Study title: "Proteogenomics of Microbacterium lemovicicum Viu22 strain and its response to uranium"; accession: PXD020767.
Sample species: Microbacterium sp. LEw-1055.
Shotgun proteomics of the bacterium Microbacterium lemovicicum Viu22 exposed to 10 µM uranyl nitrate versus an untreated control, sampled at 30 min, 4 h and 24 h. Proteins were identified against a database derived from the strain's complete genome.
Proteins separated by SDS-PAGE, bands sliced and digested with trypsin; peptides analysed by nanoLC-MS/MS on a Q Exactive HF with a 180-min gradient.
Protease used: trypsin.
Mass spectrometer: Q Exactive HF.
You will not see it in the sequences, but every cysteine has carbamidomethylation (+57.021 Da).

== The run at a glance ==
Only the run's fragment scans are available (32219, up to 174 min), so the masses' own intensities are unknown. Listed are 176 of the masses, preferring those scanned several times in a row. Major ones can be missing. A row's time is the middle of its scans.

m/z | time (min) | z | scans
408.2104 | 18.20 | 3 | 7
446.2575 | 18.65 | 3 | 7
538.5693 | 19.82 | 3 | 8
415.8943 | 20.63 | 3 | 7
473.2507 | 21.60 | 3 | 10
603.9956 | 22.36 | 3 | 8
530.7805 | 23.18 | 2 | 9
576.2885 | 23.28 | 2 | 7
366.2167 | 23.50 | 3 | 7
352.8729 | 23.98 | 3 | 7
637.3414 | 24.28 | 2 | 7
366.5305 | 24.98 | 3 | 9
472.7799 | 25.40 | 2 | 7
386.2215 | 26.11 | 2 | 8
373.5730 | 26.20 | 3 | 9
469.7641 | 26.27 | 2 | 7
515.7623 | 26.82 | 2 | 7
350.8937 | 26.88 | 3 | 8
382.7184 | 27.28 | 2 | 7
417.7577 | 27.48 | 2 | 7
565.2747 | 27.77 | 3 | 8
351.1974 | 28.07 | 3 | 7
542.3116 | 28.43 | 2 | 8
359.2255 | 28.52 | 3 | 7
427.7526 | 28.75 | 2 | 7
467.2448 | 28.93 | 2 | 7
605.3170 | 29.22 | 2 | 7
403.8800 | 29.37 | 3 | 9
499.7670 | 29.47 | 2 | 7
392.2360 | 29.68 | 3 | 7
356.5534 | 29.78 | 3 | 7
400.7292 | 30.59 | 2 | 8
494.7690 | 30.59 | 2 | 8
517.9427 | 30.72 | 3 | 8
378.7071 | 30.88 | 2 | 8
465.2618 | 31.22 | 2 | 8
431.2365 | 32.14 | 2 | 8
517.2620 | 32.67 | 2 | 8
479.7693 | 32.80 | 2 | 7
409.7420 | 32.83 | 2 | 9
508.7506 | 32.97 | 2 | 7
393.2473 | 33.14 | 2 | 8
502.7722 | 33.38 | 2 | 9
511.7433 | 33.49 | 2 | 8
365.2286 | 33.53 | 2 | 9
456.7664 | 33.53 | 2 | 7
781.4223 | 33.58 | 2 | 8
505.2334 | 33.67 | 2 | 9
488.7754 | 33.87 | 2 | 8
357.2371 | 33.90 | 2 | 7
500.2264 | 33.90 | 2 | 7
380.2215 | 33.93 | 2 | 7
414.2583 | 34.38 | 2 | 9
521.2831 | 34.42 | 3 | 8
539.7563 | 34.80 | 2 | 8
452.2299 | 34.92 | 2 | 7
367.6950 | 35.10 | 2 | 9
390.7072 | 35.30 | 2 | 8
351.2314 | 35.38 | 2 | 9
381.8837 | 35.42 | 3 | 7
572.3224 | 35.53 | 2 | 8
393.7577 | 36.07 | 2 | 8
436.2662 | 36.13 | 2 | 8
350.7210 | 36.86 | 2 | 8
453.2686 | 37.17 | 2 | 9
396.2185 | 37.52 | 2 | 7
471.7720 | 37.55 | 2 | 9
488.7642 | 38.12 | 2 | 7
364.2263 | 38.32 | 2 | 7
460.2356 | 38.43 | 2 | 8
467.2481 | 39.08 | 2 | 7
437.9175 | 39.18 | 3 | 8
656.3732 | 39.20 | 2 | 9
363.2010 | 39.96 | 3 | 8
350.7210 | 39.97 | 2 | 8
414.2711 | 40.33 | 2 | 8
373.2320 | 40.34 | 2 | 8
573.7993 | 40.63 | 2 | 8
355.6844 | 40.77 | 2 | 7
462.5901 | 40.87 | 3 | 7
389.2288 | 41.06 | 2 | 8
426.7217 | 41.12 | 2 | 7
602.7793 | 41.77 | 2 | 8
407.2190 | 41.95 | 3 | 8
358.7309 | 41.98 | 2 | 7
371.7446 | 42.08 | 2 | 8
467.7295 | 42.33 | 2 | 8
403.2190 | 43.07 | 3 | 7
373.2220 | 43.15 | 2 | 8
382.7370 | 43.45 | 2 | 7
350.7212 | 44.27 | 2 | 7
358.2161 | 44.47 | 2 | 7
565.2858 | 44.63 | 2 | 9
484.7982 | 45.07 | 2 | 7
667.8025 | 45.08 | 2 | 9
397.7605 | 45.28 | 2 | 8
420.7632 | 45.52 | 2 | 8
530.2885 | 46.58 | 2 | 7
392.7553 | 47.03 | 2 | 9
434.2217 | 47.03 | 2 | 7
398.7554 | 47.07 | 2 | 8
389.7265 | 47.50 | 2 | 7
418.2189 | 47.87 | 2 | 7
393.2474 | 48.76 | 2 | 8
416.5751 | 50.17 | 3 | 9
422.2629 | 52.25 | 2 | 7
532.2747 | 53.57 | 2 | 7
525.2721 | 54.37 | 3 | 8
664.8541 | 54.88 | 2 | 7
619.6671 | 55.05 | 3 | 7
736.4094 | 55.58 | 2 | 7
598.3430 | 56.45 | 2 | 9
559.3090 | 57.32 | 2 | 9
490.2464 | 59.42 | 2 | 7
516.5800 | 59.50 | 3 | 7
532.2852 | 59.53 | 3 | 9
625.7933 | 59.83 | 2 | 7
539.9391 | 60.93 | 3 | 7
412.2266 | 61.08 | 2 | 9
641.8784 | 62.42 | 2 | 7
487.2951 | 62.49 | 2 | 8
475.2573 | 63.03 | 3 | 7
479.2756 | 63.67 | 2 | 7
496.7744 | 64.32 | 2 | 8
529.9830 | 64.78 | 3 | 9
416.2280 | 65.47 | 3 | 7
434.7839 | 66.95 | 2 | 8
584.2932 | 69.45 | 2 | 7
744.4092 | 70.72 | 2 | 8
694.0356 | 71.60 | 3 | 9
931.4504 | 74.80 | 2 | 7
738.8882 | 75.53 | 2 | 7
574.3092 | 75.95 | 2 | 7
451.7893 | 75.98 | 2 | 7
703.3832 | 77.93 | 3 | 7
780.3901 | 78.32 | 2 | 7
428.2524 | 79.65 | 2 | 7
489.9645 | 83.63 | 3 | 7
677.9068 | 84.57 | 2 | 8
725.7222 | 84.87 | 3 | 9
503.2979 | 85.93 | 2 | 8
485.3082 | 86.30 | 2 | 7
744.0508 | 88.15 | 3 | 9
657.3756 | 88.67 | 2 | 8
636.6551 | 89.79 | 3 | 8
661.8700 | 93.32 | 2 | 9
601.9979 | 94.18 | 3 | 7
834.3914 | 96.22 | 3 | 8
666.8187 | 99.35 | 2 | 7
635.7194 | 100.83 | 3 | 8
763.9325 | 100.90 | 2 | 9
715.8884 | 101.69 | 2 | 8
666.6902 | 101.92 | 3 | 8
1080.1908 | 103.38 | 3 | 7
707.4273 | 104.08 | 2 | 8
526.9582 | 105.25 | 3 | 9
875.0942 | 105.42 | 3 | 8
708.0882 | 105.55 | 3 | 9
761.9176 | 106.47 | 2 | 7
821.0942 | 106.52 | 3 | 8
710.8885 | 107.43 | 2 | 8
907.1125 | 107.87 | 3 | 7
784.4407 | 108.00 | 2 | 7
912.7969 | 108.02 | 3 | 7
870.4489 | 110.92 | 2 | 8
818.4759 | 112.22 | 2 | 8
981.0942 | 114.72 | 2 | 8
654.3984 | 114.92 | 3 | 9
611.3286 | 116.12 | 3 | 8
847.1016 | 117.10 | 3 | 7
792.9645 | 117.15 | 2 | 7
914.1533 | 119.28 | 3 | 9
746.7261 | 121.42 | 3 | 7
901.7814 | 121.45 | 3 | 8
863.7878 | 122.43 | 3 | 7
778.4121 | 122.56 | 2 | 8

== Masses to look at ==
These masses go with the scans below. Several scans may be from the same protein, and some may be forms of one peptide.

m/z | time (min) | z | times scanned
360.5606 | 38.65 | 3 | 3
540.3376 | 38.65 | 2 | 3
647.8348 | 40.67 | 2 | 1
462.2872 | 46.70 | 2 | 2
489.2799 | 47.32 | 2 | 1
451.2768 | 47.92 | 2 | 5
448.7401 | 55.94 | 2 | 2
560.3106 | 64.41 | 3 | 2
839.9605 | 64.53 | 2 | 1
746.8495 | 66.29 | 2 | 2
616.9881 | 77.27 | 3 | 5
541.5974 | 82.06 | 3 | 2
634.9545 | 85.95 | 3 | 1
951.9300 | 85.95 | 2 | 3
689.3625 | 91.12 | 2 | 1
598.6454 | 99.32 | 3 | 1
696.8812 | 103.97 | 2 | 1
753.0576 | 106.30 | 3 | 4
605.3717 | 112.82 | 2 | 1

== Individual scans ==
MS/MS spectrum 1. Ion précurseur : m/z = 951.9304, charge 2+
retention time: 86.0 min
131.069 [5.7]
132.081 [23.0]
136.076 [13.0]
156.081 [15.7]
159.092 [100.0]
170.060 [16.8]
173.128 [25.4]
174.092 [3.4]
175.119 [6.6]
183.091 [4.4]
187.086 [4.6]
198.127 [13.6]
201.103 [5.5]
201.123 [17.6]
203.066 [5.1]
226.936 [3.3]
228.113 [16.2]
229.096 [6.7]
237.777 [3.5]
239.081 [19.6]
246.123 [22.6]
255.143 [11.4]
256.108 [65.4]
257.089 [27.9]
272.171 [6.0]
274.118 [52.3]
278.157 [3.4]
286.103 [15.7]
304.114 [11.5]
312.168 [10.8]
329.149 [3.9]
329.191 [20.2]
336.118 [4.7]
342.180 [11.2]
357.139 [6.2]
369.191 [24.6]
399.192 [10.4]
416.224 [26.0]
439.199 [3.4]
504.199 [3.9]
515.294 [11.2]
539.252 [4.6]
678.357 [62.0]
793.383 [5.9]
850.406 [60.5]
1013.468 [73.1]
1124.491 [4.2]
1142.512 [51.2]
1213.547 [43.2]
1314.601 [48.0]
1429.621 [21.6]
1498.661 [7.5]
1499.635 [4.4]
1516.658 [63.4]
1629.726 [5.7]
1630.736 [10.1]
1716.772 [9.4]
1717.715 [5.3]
Assigned peaks: y1 +R (175.119) | y2 +P (272.171) | y3 +G (329.191) | y4 +S (416.224) | y5 +V (515.294) | y6 +Y (678.357) | y7 +D (793.383) | y8 +G (850.406) | y9 +Y (1013.468) | y10 +E (1142.512) | y11 +A (1213.547) | y12 +T (1314.601) | y13 +D (1429.621) | y14 +S (1516.658) | y15 +I (1629.726) | y16 +S (1716.772) | b2 +WS (274.118) | y2-NH3 (255.143) | y3-NH3 (312.168) | y10-H2O (1124.491) | y14-NH3 (1499.635) | b2-H2O (256.108) | b3-H2O (369.191) | a2 (246.123) | internal SI-CO (173.128) | internal SI (201.123) | internal SD (203.066) | internal SDT-H2O (286.103) | internal SDT (304.114) | internal YGD (336.118) | imm. Y (136.076) | imm. W (159.092) | y15 iso1 (1630.736)
Sequence: WSISDTAEYGDYVSGPR
Match confidence: 0.99

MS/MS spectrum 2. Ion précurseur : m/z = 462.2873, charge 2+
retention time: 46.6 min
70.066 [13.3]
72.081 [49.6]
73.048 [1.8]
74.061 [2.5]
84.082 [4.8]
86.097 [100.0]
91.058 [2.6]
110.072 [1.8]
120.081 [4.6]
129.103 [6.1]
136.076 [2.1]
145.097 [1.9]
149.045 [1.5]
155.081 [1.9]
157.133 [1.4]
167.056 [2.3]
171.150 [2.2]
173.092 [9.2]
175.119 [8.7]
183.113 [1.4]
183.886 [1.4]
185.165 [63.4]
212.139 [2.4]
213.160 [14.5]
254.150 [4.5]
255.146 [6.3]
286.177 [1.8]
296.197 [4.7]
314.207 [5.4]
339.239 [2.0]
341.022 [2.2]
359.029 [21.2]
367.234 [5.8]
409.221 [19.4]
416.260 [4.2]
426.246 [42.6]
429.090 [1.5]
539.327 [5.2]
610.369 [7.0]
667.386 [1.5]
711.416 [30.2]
Assigned peaks: y1 +R (175.119) | y4 +PGP (426.246) | y5 +I (539.327) | y6 +A (610.369) | y7 +T (711.416) | b2 +LV (213.160) | b3 +T (314.207) | y2-NH3 (255.146) | y4-NH3 (409.221) | b3-H2O (296.197) | b4-H2O (367.234) | a2 (185.165) | internal TA-CO (145.097) | internal PG (155.081) | internal TA (173.092) | internal TAI (286.177) | imm. P (70.066) | imm. V (72.081) | imm. T (74.061) | imm. L/I (86.097)
Sequence: LVTAIPGPR
Match confidence: 0.99

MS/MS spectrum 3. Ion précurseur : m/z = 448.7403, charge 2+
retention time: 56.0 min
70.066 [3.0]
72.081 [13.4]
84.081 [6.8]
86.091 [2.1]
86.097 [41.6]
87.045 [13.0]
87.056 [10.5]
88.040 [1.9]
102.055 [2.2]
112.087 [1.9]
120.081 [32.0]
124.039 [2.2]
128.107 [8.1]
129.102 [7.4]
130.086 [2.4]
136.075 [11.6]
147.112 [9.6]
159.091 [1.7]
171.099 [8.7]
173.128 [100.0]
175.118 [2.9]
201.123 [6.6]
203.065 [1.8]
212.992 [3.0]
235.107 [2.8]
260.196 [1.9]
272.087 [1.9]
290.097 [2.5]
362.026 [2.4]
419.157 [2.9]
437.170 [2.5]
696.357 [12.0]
Assigned peaks: y1 +K (147.112) | y2 +I (260.196) | y6 (696.357) | b2 +SI (201.123) | y1-H2O (129.102) | y1-NH3 (130.086) | a2 (173.128) | internal DS (203.065) | internal YA (235.107) | internal YADS (437.170) | imm. K-NH3 (84.081) | imm. L/I (86.097) | imm. D (88.040) | imm. Y (136.075)
Sequence: SIYADSIK
Match confidence: 0.20
Alternative assignments: SIFSDSIK (confidence 0.15)

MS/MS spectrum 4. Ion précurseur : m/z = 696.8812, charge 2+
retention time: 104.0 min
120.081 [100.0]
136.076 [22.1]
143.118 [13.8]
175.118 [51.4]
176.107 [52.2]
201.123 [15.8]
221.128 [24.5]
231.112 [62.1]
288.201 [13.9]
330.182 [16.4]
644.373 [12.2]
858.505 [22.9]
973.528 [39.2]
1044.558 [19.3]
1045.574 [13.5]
Assigned peaks: y1 +R (175.118) | y2 +L (288.201) | y5 +INE (644.373) | y7 +TL (858.505) | y8 +D (973.528) | y9 +A (1044.558) | b2-H2O (231.112) | b3-H2O (330.182) | a2 (221.128) | internal TV (201.123) | imm. F (120.081)
Sequence: FTVADTLINELR at M+1
Match confidence: 0.99

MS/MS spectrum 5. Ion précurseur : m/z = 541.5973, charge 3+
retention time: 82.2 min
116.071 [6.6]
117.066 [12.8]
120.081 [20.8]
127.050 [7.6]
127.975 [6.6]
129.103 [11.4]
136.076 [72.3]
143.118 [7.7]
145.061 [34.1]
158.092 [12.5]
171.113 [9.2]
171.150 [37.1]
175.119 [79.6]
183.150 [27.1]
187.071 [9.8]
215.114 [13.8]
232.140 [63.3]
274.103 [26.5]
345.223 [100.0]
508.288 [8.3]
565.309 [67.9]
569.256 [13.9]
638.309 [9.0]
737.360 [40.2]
Assigned peaks: none made
Sequence: unknown

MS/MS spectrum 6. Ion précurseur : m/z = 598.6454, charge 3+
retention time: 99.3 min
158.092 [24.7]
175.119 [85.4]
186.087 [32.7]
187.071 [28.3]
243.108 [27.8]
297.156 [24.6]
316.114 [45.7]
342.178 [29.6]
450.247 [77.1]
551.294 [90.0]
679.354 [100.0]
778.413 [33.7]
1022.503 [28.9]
Assigned peaks: y1 +R (175.119) | y4 +GFA (450.247) | y5 +T (551.294) | y6 +Q (679.354) | y7 +V (778.413) | y9 +DE (1022.503) | b2 +AN (186.087) | b3 +G (243.108) | b4 +V (342.178) | a2 (158.092) | internal AD (187.071) | internal ADE (316.114)
Sequence: ANGVVFIADEVQTGFAR
Match confidence: 0.99

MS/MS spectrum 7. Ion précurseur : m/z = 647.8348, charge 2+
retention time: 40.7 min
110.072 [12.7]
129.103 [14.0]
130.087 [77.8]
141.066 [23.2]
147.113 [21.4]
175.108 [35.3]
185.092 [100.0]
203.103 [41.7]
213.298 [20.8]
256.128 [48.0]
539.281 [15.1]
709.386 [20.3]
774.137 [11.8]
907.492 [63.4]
Assigned peaks: y1 +K (147.113) | y5 (539.281) | y7 +GL (709.386) | y9 +PT (907.492) | b2 +TT (203.103) | y1-H2O (129.103) | y1-NH3 (130.087) | b2-H2O (185.092) | b3-H2O (256.128) | a2 (175.108)
Sequence: TTANPTGLTAGYK
Match confidence: 0.90

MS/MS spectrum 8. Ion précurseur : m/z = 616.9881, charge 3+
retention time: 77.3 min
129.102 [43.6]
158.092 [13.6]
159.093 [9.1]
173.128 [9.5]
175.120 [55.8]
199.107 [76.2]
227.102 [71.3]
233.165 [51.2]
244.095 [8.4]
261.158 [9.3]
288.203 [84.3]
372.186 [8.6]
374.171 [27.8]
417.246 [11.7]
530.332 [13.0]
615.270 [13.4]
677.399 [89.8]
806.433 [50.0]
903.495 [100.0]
Assigned peaks: y1 +R (175.120) | y2 +L (288.203) | y3 +E (417.246) | y4 +L (530.332) | y5 +F (677.399) | y6 +E (806.433) | y7 +P (903.495) | b2 +FI (261.158) | y1-NH3 (158.092) | a2 (233.165) | internal PE-CO (199.107) | internal PE (227.102) | internal DQ (244.095) | internal KDQ (372.186) | internal PEF (374.171)
Sequence: FIKDQDAGAPEFLELR
Match confidence: 0.75
Alternative assignments: FIADQDKGAPEFLELR (confidence 0.15)

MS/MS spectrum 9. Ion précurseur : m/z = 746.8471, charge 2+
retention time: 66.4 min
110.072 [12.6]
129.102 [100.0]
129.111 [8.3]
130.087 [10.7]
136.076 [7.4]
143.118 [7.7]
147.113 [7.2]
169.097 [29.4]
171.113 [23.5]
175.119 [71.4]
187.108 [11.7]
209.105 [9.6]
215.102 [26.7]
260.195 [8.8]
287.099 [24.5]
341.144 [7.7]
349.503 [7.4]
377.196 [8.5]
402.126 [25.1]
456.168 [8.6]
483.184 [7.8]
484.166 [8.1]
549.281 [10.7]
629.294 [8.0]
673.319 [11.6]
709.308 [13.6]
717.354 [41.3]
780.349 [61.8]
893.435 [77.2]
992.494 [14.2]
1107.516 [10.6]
Assigned peaks: y1 +R (175.119) | y3 +AM (377.196) | y5 +TA (549.281) | y6 +C (709.308) | y7 +A (780.349) | y8 +L (893.435) | y9 +V (992.494) | y10 +D (1107.516) | b2 +VD (215.102) | b5-H2O (483.184) | b5-NH3 (484.166) | a2 (187.108) | internal DGN (287.099) | internal DGND (402.126)
Sequence: VDGNDVLACTAAMR
Match confidence: 0.99

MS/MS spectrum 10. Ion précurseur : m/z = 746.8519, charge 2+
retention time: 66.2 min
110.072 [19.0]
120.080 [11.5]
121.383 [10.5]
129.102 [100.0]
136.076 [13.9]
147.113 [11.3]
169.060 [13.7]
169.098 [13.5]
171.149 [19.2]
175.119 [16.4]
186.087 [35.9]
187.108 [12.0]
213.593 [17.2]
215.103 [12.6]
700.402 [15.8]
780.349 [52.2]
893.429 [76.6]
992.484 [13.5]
Same precursor as scan 9 and at about the same time. Shared peaks include scan 9's b2, y1, y7 and y8.
Assigned peaks: y1 +R (175.119) | y7 (780.349) | y8 +L (893.429) | b2 +VD (215.103) | a2 (187.108)
Sequence: VDGNDVLACTAAMR
Match confidence: 0.90

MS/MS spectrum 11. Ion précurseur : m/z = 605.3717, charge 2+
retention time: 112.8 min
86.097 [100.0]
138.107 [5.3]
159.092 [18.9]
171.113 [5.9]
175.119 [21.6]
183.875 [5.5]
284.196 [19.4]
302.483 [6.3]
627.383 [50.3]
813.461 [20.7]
Assigned peaks: y1 +R (175.119) | y5 (627.383) | y6 +W (813.461) | b2 +IG (171.113) | b3 +L (284.196) | imm. L/I (86.097) | imm. W (159.092)
Sequence: IGLLWPIIER
Match confidence: 0.99

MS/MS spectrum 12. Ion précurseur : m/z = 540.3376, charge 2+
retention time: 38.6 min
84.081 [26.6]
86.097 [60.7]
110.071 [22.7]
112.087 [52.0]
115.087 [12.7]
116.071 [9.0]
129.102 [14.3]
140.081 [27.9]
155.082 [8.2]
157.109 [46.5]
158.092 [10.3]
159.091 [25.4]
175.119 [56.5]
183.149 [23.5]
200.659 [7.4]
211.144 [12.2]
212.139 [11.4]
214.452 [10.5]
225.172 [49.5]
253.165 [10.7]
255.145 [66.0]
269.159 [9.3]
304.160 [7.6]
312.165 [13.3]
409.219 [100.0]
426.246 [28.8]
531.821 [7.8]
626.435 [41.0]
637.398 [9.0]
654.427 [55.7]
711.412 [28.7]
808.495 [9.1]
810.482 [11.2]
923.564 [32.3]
Against scan 2, this peptide measures about 156.10 Da heavier. Shared peaks include scan 2's y1, y4 and y7.
Assigned peaks: y1 +R (175.119) | y4 +PGP (426.246) | y7 +TAI (711.412) | y8 +V (810.482) | y9 +L (923.564) | b6 (654.427) | b8 +PG (808.495) | y1-H2O (157.109) | y1-NH3 (158.092) | y2-NH3 (255.145) | y3-NH3 (312.165) | y4-NH3 (409.219) | b2-NH3 (253.165) | b6-NH3 (637.398) | a6 (626.435) | parent-NH3++ (531.821) | internal PG (155.082) | internal IP-CO (183.149) | internal IP (211.144) | imm. L/I (86.097) | imm. R-NH3 (112.087)
Sequence: RLVTAIPGPR
Match confidence: 0.99

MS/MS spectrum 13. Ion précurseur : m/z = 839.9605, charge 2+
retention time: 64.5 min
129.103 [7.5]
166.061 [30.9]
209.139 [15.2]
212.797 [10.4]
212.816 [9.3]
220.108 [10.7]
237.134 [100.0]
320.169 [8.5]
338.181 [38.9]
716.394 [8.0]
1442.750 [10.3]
Assigned peaks: y7 (716.394) | b2 +VH (237.134) | b3 +T (338.181) | y1-H2O (129.103) | b3-H2O (320.169) | a2 (209.139)
Sequence: VHTLVQDAVAQGAELK
Match confidence: 0.60

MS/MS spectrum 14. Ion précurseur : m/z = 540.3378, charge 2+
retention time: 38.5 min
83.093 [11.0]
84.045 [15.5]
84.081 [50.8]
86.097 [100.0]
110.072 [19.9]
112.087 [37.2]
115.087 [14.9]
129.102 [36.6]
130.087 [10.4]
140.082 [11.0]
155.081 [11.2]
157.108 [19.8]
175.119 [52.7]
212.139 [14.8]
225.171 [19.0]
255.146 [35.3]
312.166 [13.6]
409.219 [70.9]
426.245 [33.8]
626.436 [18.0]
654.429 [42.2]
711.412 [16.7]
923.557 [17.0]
The same precursor as scan 12 and at about the same time. Recurring here: that scan's b6, y1, y4, y7 and y9.
Assigned peaks: y1 +R (175.119) | y4 +PGP (426.245) | y7 +TAI (711.412) | y9 +LV (923.557) | b6 (654.429) | y1-H2O (157.108) | y2-NH3 (255.146) | y3-NH3 (312.166) | y4-NH3 (409.219) | a6 (626.436) | internal PG (155.081) | imm. L/I (86.097) | imm. R-NH3 (112.087)
Sequence: RLVTAIPGPR
Match confidence: 0.90

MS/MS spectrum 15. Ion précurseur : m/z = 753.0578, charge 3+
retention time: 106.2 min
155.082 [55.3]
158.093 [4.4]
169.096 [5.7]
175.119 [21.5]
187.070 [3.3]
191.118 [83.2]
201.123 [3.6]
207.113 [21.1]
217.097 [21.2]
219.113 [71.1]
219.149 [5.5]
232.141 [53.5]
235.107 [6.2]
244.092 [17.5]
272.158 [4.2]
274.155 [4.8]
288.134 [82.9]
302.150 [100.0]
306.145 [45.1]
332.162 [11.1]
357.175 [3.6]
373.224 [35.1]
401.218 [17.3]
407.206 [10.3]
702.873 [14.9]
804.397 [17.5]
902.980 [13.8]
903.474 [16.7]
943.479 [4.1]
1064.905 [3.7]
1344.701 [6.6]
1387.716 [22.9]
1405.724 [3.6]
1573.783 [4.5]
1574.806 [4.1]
Assigned peaks: y1 +R (175.119) | y2 +G (232.141) | y7 (804.397) | y12++ (702.873) | y16++ (902.980) | b2 +AF (219.113) | b3 +S (306.145) | y1-NH3 (158.093) | y8-NH3 (943.479) | y12-NH3 (1387.716) | b3-H2O (288.134) | a2 (191.118) | internal PG (155.082) | internal PA (169.096) | internal EG (187.070) | internal FS-CO (207.113) | internal FS-H2O (217.097) | internal FS (235.107) | internal FPG (302.150) | internal SFP (332.162) | internal PGFV (401.218) | y16++ iso1 (903.474)
Sequence: AFSFPGFVPAYIRPQFAEGR
Match confidence: 0.90

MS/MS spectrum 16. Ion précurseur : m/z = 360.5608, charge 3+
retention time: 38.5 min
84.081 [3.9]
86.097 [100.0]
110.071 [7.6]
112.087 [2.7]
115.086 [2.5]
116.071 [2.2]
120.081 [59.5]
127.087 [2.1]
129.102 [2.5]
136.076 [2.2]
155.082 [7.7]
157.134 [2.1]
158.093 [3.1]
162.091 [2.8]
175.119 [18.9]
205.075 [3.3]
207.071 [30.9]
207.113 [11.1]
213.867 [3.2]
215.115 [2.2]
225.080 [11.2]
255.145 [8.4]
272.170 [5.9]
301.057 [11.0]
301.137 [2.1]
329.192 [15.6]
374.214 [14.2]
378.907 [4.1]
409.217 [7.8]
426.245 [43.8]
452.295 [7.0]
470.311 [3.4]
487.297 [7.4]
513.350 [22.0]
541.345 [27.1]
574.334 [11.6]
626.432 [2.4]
Compared with scan 2, this peptide measures about 156.10 Da heavier. The peaks in common include that scan's y1 and y4. Moved by the same mass: that scan's b3 to 470.311 (b4 here).
Assigned peaks: y1 +R (175.119) | y2 +P (272.170) | y3 +G (329.192) | y4 +P (426.245) | b4 (470.311) | b5 +A (541.345) | y1-NH3 (158.093) | y2-NH3 (255.145) | y4-NH3 (409.217) | b2-NH3++ (127.087) | b4-H2O (452.295) | a5 (513.350) | internal PG (155.082) | imm. L/I (86.097) | imm. R-NH3 (112.087)
Sequence: RLVTAIPGPR
Match confidence: 0.99

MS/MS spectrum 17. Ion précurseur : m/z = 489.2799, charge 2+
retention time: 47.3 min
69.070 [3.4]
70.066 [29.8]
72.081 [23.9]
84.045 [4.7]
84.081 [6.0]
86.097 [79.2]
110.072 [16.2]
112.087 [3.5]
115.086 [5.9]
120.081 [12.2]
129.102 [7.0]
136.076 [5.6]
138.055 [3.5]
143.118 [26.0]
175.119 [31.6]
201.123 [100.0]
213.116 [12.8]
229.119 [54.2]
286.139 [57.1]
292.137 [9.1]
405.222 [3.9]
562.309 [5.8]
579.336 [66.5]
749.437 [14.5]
Assigned peaks: y1 +R (175.119) | y5 (579.336) | y7 +GI (749.437) | b2 +DI (229.119) | b3 +G (286.139) | y5-NH3 (562.309) | a2 (201.123) | internal IPGH (405.222) | imm. P (70.066) | imm. L/I (86.097) | imm. H (110.072) | imm. R-NH3 (112.087)
Sequence: DIGIPGHLR
Match confidence: 0.98

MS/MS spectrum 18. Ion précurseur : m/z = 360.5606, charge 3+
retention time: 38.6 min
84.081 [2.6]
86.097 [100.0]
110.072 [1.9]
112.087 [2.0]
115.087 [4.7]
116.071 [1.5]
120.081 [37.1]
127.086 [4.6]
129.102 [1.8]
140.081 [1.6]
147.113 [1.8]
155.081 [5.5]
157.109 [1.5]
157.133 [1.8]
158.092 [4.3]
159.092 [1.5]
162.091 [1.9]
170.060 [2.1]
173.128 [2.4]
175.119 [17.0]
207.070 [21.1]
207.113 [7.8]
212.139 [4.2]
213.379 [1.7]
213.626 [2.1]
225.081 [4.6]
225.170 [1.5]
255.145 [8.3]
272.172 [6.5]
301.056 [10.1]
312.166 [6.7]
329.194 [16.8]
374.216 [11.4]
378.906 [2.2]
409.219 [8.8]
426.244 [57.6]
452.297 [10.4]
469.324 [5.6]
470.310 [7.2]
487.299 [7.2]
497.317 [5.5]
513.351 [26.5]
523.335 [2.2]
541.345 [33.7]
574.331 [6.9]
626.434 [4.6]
Same precursor as scan 16 and at about the same time. Recurring here: scan 16's b4, b5, y1, y2, y3 and y4.
Assigned peaks: y1 +R (175.119) | y2 +P (272.172) | y3 +G (329.194) | y4 +P (426.244) | y4++ (213.626) | b4 (470.310) | b5 +A (541.345) | y1-H2O (157.109) | y1-NH3 (158.092) | y2-NH3 (255.145) | y3-NH3 (312.166) | y4-NH3 (409.219) | b2-NH3++ (127.086) | b4-H2O (452.297) | b5-H2O (523.335) | a5 (513.351) | internal PG (155.081) | imm. L/I (86.097) | imm. R-NH3 (112.087)
Sequence: RLVTAIPGPR
Match confidence: 0.99

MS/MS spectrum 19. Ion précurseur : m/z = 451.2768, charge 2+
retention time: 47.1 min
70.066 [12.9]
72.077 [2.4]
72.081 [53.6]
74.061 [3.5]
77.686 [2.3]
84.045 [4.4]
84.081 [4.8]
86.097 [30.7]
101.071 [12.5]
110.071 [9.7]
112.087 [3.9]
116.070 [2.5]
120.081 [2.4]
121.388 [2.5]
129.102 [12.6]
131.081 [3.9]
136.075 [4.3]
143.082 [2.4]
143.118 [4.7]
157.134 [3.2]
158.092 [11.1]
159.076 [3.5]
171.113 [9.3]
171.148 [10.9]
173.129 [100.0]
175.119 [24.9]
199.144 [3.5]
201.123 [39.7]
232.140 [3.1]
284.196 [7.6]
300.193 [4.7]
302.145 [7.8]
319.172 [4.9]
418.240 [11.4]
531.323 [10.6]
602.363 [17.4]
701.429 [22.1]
Assigned peaks: y1 +R (175.119) | y2 +G (232.140) | y3 +S (319.172) | y4 +V (418.240) | y5 +L (531.323) | y6 +A (602.363) | y7 +V (701.429) | b2 +TV (201.123) | b3 +V (300.193) | y1-NH3 (158.092) | y3-NH3 (302.145) | a1 (74.061) | a2 (173.129) | internal VA-CO (143.118) | internal VA (171.113) | internal VV-CO (171.148) | internal VV (199.144) | internal VAL (284.196) | imm. V (72.081) | imm. L/I (86.097) | imm. R-NH3 (112.087)
Sequence: TVVALVSGR
Match confidence: 0.99

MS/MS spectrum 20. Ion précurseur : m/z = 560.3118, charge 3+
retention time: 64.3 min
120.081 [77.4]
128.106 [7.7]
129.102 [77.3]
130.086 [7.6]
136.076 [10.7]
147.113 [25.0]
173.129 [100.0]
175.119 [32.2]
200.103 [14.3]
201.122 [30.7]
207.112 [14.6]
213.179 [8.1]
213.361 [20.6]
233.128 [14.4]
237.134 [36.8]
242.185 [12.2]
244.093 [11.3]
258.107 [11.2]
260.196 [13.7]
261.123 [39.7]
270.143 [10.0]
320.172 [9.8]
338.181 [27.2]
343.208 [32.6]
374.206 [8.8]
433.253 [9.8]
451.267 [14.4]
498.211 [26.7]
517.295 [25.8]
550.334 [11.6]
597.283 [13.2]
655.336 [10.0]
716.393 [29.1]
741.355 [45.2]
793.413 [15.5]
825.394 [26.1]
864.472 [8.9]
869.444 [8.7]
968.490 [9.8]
Assigned peaks: y1 +K (147.113) | y2 +L (260.196) | y5 +GAE (517.295) | y7 +AQ (716.393) | b2 +VH (237.134) | b3 +T (338.181) | b4 +L (451.267) | b5 +V (550.334) | b7 +QD (793.413) | y1-H2O (129.102) | y1-NH3 (130.086) | y2-H2O (242.185) | b3-H2O (320.172) | b4-H2O (433.253) | internal GAE (258.107)
Sequence: VHTLVQDAVAQGAELK
Match confidence: 0.99

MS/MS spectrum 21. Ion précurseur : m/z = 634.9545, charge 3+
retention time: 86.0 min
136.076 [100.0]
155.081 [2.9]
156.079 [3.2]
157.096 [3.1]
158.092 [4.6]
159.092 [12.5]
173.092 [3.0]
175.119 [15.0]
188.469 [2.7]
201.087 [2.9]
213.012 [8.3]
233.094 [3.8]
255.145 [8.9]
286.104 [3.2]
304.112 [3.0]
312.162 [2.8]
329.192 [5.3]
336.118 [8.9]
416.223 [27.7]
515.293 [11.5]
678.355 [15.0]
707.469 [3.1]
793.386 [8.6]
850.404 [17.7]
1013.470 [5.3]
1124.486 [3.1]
Same neutral mass as scan 1, at another charge and at about the same time. Shared peaks include scan 1's y1, y3, y4, y5, y6, y7, y8 and y9.
Assigned peaks: y1 +R (175.119) | y3 +GP (329.192) | y4 +S (416.223) | y5 +V (515.293) | y6 +Y (678.355) | y7 +D (793.386) | y8 +G (850.404) | y9 +Y (1013.470) | y1-NH3 (158.092) | y2-NH3 (255.145) | y3-NH3 (312.162) | internal GP (155.081) | internal TA (173.092) | internal AE (201.087) | internal SDT-H2O (286.104) | internal SDT (304.112) | internal YGD (336.118) | imm. Y (136.076) | imm. W (159.092)
Sequence: WSISDTAEYGDYVSGPR
Match confidence: 0.99

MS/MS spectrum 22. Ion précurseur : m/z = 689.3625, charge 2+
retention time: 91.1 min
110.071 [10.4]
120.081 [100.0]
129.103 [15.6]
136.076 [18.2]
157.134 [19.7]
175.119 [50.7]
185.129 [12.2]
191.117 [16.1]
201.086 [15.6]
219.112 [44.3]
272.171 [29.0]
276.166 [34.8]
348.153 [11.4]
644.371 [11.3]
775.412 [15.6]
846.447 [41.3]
Assigned peaks: y1 +R (175.119) | y6 (644.371) | y7 +M (775.412) | y8 +A (846.447) | b2 +FA (219.112) | b3 +E (348.153) | a2 (191.117) | internal AL-CO (157.134) | internal AL (185.129) | internal AE (201.086) | imm. F (120.081)
Sequence: FAEALAMVEVAAR
Match confidence: 0.99

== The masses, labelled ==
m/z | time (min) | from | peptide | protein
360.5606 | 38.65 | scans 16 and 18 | RLVTAIPGPR | (S)-3-amino-2-methylpropionate transaminase (A0A147ESW7)
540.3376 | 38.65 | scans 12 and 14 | RLVTAIPGPR | (S)-3-amino-2-methylpropionate transaminase (A0A147ESW7)
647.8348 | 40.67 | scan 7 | TTANPTGLTAGYK | -
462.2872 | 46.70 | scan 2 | LVTAIPGPR | (S)-3-amino-2-methylpropionate transaminase (A0A147ESW7)
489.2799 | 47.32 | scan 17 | DIGIPGHLR | -
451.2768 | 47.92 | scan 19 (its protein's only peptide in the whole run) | TVVALVSGR | Trehalose 6-phosphate phosphatase (A0A147ESN7) (rests on one peptide)
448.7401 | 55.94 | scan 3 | SIYADSIK (only a guess) | ilvC, if the peptide is right
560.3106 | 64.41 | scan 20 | VHTLVQDAVAQGAELK | -
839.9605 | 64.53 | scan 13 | VHTLVQDAVAQGAELK (uncertain) | -
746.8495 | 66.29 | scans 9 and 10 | VDGNDVLACTAAMR | -
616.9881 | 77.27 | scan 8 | FIKDQDAGAPEFLELR (uncertain) | -
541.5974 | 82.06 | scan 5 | unlabelled | -
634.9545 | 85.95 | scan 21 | WSISDTAEYGDYVSGPR | ilvC
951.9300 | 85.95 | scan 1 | WSISDTAEYGDYVSGPR | ilvC
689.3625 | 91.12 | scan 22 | FAEALAMVEVAAR | -
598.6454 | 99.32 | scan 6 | ANGVVFIADEVQTGFAR | a variant or close relative of (S)-3-amino-2-methylpropionate transaminase (A0A147ESW7)
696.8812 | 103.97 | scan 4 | FTVADTLINELR at M+1 | -
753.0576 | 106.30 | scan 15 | AFSFPGFVPAYIRPQFAEGR | -
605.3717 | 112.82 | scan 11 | IGLLWPIIER | -

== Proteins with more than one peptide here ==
- Scans 2, 6, 12, 14, 16 and 18: 3 peptides of (S)-3-amino-2-methylpropionate transaminase (NS220_16820, A0A147ESW7, Microbacterium testaceum) or of its close relatives.